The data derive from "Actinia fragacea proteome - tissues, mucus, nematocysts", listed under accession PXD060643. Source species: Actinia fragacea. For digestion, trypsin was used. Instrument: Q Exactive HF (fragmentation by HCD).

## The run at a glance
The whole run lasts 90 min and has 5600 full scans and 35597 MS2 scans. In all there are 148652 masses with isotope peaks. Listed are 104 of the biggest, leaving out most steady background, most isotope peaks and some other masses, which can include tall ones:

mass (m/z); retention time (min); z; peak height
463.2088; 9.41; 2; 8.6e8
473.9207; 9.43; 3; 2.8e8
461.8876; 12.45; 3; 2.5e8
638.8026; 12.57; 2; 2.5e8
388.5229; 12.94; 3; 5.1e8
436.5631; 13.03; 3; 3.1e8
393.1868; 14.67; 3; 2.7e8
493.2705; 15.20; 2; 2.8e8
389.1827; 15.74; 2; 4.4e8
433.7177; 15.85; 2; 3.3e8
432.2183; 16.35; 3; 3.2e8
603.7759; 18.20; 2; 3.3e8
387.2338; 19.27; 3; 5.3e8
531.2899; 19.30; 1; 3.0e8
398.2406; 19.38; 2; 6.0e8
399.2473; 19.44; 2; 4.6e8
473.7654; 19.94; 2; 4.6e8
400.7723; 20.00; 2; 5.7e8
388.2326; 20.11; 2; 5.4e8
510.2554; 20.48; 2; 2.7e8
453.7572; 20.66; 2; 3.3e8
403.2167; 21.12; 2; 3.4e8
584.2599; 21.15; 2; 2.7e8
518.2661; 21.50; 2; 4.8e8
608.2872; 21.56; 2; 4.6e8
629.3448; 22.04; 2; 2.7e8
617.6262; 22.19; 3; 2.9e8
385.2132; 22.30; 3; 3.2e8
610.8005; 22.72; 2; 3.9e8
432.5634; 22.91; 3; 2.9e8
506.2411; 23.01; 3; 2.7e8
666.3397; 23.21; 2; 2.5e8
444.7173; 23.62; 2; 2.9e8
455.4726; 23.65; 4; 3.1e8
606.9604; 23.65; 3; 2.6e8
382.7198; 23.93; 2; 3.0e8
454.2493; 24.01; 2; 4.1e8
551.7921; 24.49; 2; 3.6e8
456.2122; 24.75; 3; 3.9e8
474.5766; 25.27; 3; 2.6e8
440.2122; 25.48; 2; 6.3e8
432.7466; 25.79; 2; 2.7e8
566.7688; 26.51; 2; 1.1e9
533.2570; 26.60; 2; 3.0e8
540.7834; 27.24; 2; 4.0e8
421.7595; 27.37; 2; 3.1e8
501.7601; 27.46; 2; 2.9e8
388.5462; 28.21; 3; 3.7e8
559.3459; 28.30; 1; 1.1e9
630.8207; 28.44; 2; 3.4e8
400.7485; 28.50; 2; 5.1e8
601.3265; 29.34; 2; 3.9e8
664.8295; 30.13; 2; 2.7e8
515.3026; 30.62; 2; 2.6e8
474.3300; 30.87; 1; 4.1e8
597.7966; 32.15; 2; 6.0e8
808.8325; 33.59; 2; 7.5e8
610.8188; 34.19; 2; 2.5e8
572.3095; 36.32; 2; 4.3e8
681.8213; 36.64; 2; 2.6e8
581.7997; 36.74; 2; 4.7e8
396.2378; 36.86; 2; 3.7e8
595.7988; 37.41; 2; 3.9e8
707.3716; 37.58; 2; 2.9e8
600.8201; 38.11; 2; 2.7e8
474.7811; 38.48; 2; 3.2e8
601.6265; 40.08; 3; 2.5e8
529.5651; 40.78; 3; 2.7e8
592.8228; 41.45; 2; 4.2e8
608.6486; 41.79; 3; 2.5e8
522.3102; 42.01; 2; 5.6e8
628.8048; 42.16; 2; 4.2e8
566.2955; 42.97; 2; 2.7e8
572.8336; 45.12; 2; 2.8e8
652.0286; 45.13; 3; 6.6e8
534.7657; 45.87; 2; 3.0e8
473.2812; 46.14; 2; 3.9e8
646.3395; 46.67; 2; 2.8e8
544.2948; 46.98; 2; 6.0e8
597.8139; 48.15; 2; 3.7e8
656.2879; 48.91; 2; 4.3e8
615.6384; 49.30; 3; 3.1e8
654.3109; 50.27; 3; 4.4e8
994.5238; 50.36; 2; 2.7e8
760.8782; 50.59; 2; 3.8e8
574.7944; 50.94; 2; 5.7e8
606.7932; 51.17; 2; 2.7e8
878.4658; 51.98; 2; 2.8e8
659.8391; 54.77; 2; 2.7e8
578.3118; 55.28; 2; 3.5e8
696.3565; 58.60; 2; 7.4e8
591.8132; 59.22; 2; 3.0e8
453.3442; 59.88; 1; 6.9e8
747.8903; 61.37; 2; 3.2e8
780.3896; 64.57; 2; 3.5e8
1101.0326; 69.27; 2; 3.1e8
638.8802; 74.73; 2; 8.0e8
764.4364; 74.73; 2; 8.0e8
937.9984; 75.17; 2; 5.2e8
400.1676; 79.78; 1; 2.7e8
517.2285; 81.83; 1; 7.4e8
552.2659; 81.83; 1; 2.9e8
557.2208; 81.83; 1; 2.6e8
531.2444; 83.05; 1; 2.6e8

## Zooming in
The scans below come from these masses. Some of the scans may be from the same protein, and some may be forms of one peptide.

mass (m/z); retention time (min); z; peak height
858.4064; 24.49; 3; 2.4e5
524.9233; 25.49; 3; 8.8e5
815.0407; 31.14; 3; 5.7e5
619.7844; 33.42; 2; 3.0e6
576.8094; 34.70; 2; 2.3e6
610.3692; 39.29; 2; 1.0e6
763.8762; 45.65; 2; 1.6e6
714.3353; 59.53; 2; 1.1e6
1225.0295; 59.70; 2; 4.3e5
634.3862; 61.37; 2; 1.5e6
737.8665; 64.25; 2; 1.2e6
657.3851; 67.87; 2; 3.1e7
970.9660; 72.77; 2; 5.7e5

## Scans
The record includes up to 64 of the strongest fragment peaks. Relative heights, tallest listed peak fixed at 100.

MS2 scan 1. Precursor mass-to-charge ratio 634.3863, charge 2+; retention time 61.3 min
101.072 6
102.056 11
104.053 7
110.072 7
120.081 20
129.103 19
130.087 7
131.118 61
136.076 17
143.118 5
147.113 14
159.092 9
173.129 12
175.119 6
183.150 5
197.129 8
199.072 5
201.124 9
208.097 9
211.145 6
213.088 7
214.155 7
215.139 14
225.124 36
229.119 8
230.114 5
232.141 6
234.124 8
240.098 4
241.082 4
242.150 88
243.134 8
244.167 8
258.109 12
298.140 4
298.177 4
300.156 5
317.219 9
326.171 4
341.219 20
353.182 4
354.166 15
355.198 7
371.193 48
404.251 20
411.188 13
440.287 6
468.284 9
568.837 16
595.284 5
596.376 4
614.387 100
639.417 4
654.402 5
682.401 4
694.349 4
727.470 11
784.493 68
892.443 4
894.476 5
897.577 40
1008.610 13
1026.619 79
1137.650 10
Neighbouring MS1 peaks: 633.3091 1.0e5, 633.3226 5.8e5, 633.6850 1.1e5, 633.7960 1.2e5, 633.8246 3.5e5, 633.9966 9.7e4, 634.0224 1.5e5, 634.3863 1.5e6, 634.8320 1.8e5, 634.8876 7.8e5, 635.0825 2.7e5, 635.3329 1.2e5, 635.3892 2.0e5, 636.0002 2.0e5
What it could be: none found

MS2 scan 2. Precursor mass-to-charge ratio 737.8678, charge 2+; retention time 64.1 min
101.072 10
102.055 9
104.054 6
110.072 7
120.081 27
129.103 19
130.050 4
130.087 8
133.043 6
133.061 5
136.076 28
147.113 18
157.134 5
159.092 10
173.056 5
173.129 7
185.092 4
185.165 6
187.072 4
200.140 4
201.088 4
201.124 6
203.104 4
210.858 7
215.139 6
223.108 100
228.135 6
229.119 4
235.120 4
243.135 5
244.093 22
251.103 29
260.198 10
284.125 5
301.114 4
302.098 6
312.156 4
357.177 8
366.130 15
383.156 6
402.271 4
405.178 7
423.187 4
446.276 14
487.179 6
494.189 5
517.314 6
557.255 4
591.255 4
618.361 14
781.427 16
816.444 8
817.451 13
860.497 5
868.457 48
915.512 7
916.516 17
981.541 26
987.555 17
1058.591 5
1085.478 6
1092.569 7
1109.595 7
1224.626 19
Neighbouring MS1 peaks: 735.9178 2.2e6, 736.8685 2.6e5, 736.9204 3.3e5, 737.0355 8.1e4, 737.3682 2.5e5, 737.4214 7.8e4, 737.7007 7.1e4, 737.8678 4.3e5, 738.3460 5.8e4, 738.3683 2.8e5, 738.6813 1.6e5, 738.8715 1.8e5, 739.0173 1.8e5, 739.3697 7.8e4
What it could be:
#1 SYDQLSYTAWLK, 99%
Source protein: Deleted in malignant brain tumors 1 protein-like isoform X1 (LOC116301326, A0A6P8IHM4, Actinia tenebrosa)
Peaks accounted for: 101.072: immonium Q | 129.103: y_1-H2O | 130.087: y_1-NH3 | 136.076: immonium Y | 147.113: y_1 | 159.092: immonium W | 173.129: internal-LS-CO | 201.124: internal-LS | 223.108: a_2 | 244.093: internal-DQ | 251.103: b_2 | 260.198: y_2 | 357.177: internal-DQL | 366.130: b_3 | 423.187: internal-SYTA | 446.276: y_3 | 494.189: b_4 | 517.314: y_4 | 618.361: y_5 | 781.427: y_6 | 868.457: y_7 | 981.541: y_8 | 1092.569: y_9-NH3 | 1109.595: y_9 | 1224.626: y_10

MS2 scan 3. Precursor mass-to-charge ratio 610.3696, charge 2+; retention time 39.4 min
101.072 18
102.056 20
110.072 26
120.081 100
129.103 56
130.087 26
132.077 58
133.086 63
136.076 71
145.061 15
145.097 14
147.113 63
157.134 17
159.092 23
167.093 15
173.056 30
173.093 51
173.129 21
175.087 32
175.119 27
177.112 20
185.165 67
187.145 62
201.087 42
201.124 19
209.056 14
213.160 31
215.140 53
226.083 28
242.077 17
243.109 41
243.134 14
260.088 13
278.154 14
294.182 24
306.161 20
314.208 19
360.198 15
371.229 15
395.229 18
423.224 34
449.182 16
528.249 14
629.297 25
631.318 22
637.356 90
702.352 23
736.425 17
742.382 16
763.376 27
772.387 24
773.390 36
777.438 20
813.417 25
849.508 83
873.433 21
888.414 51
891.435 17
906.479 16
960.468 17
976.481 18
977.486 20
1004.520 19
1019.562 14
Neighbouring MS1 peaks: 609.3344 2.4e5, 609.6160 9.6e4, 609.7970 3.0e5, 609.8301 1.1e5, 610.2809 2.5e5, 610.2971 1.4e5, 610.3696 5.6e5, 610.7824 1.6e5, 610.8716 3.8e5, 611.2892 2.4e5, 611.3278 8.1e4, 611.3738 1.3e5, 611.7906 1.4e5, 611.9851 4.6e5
What it could be: unknown
Some peaks fit a peptide that may have been co-isolated: NQYAITSYMK (2+), giving 147.113: y_1 | 243.109: b_2 | 278.154: y_2 | 528.249: y_4 | 629.297: y_5 | 742.382: y_6 | 813.417: y_7 | 976.481: y_8

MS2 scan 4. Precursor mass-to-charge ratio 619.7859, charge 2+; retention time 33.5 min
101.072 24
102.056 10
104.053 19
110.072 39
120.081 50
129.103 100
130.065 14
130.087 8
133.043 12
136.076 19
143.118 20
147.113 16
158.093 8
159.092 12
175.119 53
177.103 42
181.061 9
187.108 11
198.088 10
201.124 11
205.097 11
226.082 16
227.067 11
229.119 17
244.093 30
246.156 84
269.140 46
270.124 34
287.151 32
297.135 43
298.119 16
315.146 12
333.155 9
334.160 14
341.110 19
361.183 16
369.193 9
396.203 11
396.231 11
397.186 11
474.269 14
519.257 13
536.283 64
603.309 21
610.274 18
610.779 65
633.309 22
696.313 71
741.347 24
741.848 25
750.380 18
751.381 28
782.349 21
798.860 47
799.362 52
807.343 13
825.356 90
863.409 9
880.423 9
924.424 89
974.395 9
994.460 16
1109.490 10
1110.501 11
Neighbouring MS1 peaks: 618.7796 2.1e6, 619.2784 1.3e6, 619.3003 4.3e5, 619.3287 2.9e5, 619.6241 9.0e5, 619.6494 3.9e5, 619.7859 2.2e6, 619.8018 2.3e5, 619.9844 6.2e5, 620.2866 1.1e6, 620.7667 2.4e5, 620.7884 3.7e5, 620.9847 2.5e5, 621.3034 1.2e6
What it could be:
#1 QWVEC(+57.02)PTYR, 99%
Source protein: Collagen alpha-1(XV) chain-like (LOC116299675, A0A6P8IAL6, Actinia tenebrosa)
Peaks accounted for: 101.072: a_1 | 102.056: immonium E | 133.043: immonium C(cam) | 136.076: immonium Y | 158.093: y_1-NH3 | 159.092: immonium W | 175.119: y_1 | 287.151: a_2 | 297.135: b_2-H2O | 298.119: b_2-NH3 | 315.146: b_2 | 396.203: b_3-H2O | 397.186: b_3-NH3 | 519.257: y_4-NH3 | 536.283: y_4 | 610.779: precursor-H2O(2+) | 696.313: y_5 | 807.343: y_6-H2O | 825.356: y_6 | 924.424: y_7 | 1110.501: y_8

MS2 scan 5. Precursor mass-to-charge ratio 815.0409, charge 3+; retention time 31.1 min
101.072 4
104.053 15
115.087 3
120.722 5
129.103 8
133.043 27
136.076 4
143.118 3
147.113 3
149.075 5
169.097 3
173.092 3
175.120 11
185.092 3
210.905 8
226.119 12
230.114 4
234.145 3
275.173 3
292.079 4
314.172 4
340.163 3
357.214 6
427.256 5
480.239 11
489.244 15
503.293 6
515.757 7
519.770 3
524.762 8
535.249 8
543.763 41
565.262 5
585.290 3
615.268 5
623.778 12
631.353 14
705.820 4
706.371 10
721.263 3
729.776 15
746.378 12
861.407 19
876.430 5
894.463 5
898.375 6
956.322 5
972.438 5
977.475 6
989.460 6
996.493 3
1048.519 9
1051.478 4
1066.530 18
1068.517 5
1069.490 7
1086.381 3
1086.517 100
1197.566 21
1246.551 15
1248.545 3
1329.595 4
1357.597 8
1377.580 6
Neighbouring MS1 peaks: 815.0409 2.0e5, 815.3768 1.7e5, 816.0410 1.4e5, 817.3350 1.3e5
What it could be:
#1 NGVQHGLSTTAMC(+57.02)PQDDQNTIR, 90%
Source protein: Collagen alpha-1(XV) chain-like (LOC116299675, A0A6P8IAL6, Actinia tenebrosa)
Peaks accounted for: 101.072: immonium Q | 104.053: immonium M | 133.043: immonium C(cam) | 173.092: internal-TA | 175.120: y_1 | 226.119: internal-PQ | 292.079: internal-MC(+57.02) | 489.244: b_10-H2O(2+) | 503.293: y_4 | 524.762: b_11-H2O(2+) | 535.249: y_9-NH3(2+) | 543.763: y_9(2+) | 615.268: y_10-NH3(2+) | 623.778: y_10(2+) | 631.353: y_5 | 706.371: b_7 | 746.378: y_6 | 861.407: y_7 | 876.430: b_9-H2O | 898.375: b_17-NH3(2+) | 972.438: y_8-NH3 | 977.475: b_10-H2O | 989.460: y_8 | 1048.519: b_11-H2O | 1066.530: b_11 | 1068.517: y_9-H2O | 1069.490: y_9-NH3 | 1086.517: y_9 | 1197.566: b_12 | 1246.551: y_10 | 1357.597: b_13 | 1377.580: y_11

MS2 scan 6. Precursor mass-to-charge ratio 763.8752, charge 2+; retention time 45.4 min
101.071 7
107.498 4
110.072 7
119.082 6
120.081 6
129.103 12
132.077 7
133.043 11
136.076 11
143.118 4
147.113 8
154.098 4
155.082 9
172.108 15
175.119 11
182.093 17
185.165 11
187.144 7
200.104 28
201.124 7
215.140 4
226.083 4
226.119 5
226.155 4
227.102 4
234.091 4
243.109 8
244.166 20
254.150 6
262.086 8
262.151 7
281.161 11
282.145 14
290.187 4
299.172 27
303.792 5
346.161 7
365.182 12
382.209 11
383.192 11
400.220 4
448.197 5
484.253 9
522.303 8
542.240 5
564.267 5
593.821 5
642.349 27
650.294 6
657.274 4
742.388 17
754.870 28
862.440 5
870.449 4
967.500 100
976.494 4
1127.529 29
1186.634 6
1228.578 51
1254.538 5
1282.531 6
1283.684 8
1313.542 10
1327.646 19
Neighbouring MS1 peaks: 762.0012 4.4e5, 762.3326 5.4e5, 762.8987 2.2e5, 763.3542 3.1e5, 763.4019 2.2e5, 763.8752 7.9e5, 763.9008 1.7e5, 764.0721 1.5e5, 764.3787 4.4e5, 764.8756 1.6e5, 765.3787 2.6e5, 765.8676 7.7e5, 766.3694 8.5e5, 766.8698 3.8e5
What it could be:
#1 QAVTC(+57.02)PQGYFLSR, 99%
Source protein: Uncharacterized protein LOC116293367 (LOC116293367, A0A6P8HVM5, Actinia tenebrosa)
Peaks accounted for: 101.071: a_1 | 120.081: immonium F | 133.043: immonium C(cam) | 136.076: immonium Y | 172.108: a_2 | 175.119: y_1 | 182.093: b_2-H2O | 200.104: b_2 | 201.124: internal-VT | 226.119: internal-PQ | 234.091: internal-TC(+57.02)-CO | 262.086: internal-TC(+57.02) | 262.151: y_2 | 281.161: b_3-H2O | 282.145: b_3-NH3 | 299.172: b_3 | 382.209: b_4-H2O | 383.192: b_4-NH3 | 400.220: b_4 | 484.253: y_8(2+) | 522.303: y_4 | 542.240: b_5-H2O | 564.267: y_9(2+) | 742.388: y_6 | 754.870: precursor-H2O(2+) | 870.449: y_7 | 967.500: y_8 | 1127.529: y_9 | 1228.578: y_10 | 1327.646: y_11

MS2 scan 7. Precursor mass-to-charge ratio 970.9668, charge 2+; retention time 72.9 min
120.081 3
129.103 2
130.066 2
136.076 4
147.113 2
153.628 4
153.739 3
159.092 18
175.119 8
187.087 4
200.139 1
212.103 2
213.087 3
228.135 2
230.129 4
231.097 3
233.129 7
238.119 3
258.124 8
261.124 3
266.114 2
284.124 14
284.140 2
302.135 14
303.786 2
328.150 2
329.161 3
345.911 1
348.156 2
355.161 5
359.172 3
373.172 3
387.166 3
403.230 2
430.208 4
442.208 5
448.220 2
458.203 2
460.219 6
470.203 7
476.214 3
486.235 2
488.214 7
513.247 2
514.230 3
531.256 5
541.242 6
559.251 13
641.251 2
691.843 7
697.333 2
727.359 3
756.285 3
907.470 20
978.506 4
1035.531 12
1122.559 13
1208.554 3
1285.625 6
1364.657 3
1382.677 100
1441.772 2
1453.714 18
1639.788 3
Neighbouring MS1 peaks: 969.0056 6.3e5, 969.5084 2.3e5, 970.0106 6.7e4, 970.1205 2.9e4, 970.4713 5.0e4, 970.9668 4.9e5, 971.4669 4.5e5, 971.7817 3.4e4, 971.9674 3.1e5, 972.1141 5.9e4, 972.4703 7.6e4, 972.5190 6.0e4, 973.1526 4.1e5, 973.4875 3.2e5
What it could be:
#1 ETAWAPYSGAPIM(+15.99)FLDR, 99%
Source protein: Uncharacterized protein LOC116293367 (LOC116293367, A0A6P8HVM5, Actinia tenebrosa)
Peaks accounted for: 120.081: immonium F | 136.076: immonium Y | 159.092: immonium W | 175.119: y_1 | 213.087: b_2-H2O | 230.129: internal-AW-CO | 231.097: b_2 | 233.129: internal-PY-CO | 258.124: internal-AW | 261.124: internal-PY | 284.124: b_3-H2O | 302.135: b_3 | 329.161: internal-AWA | 348.156: internal-PYS | 359.172: internal-TAW | 403.230: y_3 | 430.208: internal-TAWA | 460.219: a_4 | 470.203: b_4-H2O | 476.214: internal-PYSGA | 488.214: b_4 | 531.256: a_5 | 541.242: b_5-H2O | 559.251: b_5 | 691.843: y_12(2+) | 697.333: y_5 | 727.359: y_13(2+) | 907.470: y_7 | 978.506: y_8 | 1035.531: y_9 | 1122.559: y_10 | 1285.625: y_11 | 1364.657: y_12-H2O | 1382.677: y_12 | 1453.714: y_13 | 1639.788: y_14

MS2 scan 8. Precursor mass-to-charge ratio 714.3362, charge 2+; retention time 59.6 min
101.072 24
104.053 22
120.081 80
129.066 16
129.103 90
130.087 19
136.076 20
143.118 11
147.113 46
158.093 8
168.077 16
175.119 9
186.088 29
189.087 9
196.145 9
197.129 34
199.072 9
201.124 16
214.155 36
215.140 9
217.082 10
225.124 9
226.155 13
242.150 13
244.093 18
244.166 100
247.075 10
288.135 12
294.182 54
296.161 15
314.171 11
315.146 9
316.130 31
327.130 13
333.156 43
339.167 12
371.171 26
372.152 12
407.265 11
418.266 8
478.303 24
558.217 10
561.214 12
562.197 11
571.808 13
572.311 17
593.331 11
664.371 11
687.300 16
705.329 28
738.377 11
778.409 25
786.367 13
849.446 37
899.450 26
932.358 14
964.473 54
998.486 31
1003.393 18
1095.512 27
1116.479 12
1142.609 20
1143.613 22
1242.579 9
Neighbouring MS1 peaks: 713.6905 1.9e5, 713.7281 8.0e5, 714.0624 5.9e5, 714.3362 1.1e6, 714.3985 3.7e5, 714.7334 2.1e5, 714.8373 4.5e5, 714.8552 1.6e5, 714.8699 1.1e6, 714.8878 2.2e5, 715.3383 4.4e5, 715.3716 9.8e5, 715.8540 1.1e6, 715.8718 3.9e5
What it could be:
#1 QGFMDANADAIFK, 99%
Source protein: Acetylcholinesterase-like (LOC116305866, A0A6P8J1W5, Actinia tenebrosa)
Peaks accounted for: 101.072: a_1 | 104.053: immonium M | 120.081: immonium F | 129.103: y_1-H2O | 130.087: y_1-NH3 | 147.113: y_1 | 158.093: a_2 | 168.077: b_2-H2O | 186.088: b_2 | 247.075: internal-MD | 294.182: y_2 | 315.146: b_3-H2O | 316.130: b_3-NH3 | 333.156: b_3 | 372.152: internal-DANA | 407.265: y_3 | 478.303: y_4 | 561.214: b_5-H2O | 562.197: b_5-NH3 | 593.331: y_5 | 664.371: y_6 | 705.329: precursor-H2O(2+) | 778.409: y_7 | 849.446: y_8 | 932.358: b_9-H2O | 964.473: y_9 | 1003.393: b_10-H2O | 1095.512: y_10 | 1116.479: b_11-H2O | 1242.579: y_11

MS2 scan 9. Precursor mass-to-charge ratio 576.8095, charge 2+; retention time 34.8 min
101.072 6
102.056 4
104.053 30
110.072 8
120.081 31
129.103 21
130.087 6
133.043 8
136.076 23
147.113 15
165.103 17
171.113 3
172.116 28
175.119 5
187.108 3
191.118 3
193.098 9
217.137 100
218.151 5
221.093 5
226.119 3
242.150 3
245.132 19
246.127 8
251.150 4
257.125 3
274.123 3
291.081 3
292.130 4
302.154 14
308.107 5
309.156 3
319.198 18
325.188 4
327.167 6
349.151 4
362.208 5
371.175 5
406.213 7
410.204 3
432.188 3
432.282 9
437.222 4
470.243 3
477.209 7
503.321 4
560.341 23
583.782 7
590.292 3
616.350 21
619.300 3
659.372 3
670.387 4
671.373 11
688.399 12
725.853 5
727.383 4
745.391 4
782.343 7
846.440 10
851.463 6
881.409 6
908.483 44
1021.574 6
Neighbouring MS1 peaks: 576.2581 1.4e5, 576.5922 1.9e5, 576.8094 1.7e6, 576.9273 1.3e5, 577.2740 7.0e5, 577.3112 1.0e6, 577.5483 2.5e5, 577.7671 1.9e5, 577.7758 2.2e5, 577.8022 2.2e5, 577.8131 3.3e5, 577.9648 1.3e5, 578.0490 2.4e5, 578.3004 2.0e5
What it could be:
#1 MLGYQGAITAK, 99%
Source protein: Deleted in malignant brain tumors 1 protein-like isoform X1 (LOC116301326, A0A6P8IHM4, Actinia tenebrosa)
Peaks accounted for: 101.072: immonium Q | 104.053: immonium M | 129.103: y_1-H2O | 130.087: y_1-NH3 | 136.076: immonium Y | 147.113: y_1 | 171.113: internal-LG | 193.098: internal-GY-CO | 217.137: a_2 | 218.151: y_2 | 221.093: internal-GY | 242.150: internal-GAI | 245.132: b_2 | 257.125: internal-QGA | 292.130: internal-YQ | 302.154: b_3 | 319.198: y_3 | 349.151: internal-GYQ | 432.282: y_4 | 503.321: y_5 | 560.341: y_6 | 670.387: y_7-H2O | 671.373: y_7-NH3 | 688.399: y_7 | 851.463: y_8 | 908.483: y_9 | 1021.574: y_10

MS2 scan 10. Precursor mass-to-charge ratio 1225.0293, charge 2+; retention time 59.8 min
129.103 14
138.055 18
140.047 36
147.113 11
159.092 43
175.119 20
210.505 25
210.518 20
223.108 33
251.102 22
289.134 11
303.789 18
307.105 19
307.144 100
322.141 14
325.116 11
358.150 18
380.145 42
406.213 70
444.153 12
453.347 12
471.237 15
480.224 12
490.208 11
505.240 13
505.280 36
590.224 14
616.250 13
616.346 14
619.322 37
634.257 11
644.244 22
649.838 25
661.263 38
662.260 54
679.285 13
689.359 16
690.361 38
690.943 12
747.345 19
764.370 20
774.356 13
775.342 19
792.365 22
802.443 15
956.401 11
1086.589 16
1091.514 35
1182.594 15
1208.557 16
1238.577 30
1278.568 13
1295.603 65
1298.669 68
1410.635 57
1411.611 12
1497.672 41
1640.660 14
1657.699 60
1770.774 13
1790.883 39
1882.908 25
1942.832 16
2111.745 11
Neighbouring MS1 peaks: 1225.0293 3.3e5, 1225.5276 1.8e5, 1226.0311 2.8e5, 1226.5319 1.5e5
What it could be:
#1 YGTWGNIC(+57.02)SN(+0.98)GFGTNEANVVC(+57.02)K, 99%
Source protein: Deleted in malignant brain tumors 1 protein-like isoform X1 (LOC116301326, A0A6P8IHM4, Actinia tenebrosa)
Peaks accounted for: 129.103: y_1-H2O | 147.113: y_1 | 159.092: immonium W | 289.134: y_2-H2O | 307.144: y_2 | 322.141: b_3 | 358.150: internal-WGN | 406.213: y_3 | 471.237: internal-WGNI | 490.208: b_4-H2O | 505.280: y_4 | 619.322: y_5 | 661.263: b_6-H2O | 662.260: b_6-NH3 | 679.285: b_6 | 690.361: y_6 | 764.370: a_7 | 774.356: b_7-H2O | 775.342: b_7-NH3 | 792.365: b_7 | 1091.514: y_10 | 1238.577: y_11 | 1278.568: y_12-NH3 | 1295.603: y_12 | 1410.635: y_13 | 1497.672: y_14 | 1640.660: y_15-NH3 | 1657.699: y_15 | 1770.774: y_16

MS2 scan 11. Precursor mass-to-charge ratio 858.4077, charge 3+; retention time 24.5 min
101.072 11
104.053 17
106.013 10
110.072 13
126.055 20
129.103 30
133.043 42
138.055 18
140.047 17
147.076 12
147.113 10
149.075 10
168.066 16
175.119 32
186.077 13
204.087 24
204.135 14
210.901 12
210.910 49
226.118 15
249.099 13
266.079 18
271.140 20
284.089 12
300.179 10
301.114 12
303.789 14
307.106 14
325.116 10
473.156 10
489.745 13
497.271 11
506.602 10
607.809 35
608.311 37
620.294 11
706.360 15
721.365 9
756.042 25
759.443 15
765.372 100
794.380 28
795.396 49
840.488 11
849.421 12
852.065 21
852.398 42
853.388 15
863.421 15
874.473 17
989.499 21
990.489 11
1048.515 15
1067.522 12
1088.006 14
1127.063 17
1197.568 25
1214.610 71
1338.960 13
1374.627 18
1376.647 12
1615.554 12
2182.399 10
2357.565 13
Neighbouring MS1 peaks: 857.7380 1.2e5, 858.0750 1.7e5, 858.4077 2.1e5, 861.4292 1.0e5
What it could be:
#1 NGVQHGLSTTAMC(+57.02)PQDDQNTIRK with an M+2 precursor, 90%
Source protein: Collagen alpha-1(XV) chain-like (LOC116299675, A0A6P8IAL6, Actinia tenebrosa)
Peaks accounted for: 101.072: immonium Q | 104.053: immonium M | 110.072: immonium H | 129.103: y_1-H2O | 133.043: immonium C(cam) | 147.113: y_1 | 271.140: b_3 | 607.809: y_10(2+) | 608.311: y_10(2+) isotope | 706.360: b_7 | 759.443: y_6 | 852.065: precursor-NH3(3+) | 852.398: precursor-NH3(3+) isotope | 874.473: y_7 | 989.499: y_8 | 1048.515: b_11-H2O | 1197.568: b_12 | 1214.610: y_10 | 1374.627: y_11

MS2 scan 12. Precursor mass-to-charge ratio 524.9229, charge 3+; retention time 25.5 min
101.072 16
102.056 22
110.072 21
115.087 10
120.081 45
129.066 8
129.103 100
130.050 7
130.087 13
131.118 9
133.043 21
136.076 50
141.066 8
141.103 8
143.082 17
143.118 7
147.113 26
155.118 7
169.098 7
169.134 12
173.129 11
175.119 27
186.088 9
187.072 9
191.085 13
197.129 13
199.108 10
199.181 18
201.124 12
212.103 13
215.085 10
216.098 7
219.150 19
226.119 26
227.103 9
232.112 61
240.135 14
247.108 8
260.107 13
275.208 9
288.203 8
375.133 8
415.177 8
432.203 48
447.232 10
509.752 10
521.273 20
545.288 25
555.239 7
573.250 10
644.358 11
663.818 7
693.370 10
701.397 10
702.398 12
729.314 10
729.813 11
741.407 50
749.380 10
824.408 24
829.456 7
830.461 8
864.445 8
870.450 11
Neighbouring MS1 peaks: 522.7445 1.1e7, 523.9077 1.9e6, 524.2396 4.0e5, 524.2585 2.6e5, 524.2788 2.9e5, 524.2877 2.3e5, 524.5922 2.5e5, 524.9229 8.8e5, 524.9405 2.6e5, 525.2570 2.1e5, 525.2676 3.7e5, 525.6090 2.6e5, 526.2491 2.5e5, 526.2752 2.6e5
What it could be:
#1 C(+57.02)VDAEKEPVLPC(+57.02)R, 99%
Source protein: Uncharacterized protein LOC116294908 (LOC116294908, A0A6P8I0Q2, Actinia tenebrosa)
Peaks accounted for: 102.056: immonium E | 133.043: a_1 | 175.119: y_1 | 232.112: a_2 | 260.107: b_2 | 375.133: b_3 | 415.177: y_3-NH3 | 432.203: y_3 | 545.288: y_4 | 644.358: y_5 | 741.407: y_6 | 870.450: y_7

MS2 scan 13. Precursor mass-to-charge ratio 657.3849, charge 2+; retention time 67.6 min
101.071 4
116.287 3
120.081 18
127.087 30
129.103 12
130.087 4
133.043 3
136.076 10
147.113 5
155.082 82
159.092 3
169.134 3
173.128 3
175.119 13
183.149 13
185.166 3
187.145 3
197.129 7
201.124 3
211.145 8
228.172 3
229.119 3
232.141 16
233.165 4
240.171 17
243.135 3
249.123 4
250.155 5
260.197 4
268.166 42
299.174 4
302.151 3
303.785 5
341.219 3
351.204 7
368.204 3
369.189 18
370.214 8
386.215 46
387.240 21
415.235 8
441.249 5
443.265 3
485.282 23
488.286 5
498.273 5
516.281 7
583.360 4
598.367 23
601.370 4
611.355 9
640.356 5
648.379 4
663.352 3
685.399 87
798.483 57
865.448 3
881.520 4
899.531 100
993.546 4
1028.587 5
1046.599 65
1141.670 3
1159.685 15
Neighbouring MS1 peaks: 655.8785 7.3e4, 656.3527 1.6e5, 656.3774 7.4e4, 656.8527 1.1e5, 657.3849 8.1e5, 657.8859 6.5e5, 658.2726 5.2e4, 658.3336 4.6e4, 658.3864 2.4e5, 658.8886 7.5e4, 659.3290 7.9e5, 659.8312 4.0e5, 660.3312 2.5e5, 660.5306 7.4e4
What it could be: unidentified

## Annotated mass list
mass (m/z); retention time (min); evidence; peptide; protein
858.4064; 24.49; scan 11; NGVQHGLSTTAMC(+57.02)PQDDQNTIRK with an M+2 precursor; Collagen alpha-1(XV) chain-like (A0A6P8IAL6)
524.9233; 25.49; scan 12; C(+57.02)VDAEKEPVLPC(+57.02)R; Uncharacterized protein LOC116294908 (A0A6P8I0Q2)
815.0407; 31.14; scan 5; NGVQHGLSTTAMC(+57.02)PQDDQNTIR; Collagen alpha-1(XV) chain-like (A0A6P8IAL6)
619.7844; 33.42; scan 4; QWVEC(+57.02)PTYR; Collagen alpha-1(XV) chain-like (A0A6P8IAL6)
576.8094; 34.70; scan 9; MLGYQGAITAK; Deleted in malignant brain tumors 1 protein-like isoform X1 (A0A6P8IHM4)
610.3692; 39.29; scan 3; unknown; -
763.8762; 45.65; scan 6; QAVTC(+57.02)PQGYFLSR; Uncharacterized protein LOC116293367 (A0A6P8HVM5)
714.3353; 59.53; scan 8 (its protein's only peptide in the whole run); QGFMDANADAIFK; Acetylcholinesterase-like (A0A6P8J1W5) (rests on one peptide)
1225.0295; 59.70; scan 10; YGTWGNIC(+57.02)SN(+0.98)GFGTNEANVVC(+57.02)K; Deleted in malignant brain tumors 1 protein-like isoform X1 (A0A6P8IHM4)
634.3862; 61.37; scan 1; unknown; -
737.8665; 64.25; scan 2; SYDQLSYTAWLK; Deleted in malignant brain tumors 1 protein-like isoform X1 (A0A6P8IHM4)
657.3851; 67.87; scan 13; unknown; -
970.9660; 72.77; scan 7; ETAWAPYSGAPIM(+15.99)FLDR; Uncharacterized protein LOC116293367 (A0A6P8HVM5)

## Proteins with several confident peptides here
- Scans 2, 9 and 10: 3 peptides of Deleted in malignant brain tumors 1 protein-like isoform X1 (LOC116301326, A0A6P8IHM4, Actinia tenebrosa). These scans cover residues 254-298 of its 355 residues.
- Scans 4, 5 and 11: 3 peptides of Collagen alpha-1(XV) chain-like (LOC116299675, A0A6P8IAL6, Actinia tenebrosa). These scans cover residues 132-140 and 160-182 of its 231 residues.
- Scans 6 and 7: 2 peptides of Uncharacterized protein LOC116293367 (LOC116293367, A0A6P8HVM5, Actinia tenebrosa). These scans cover residues 100-129 of its 154 residues.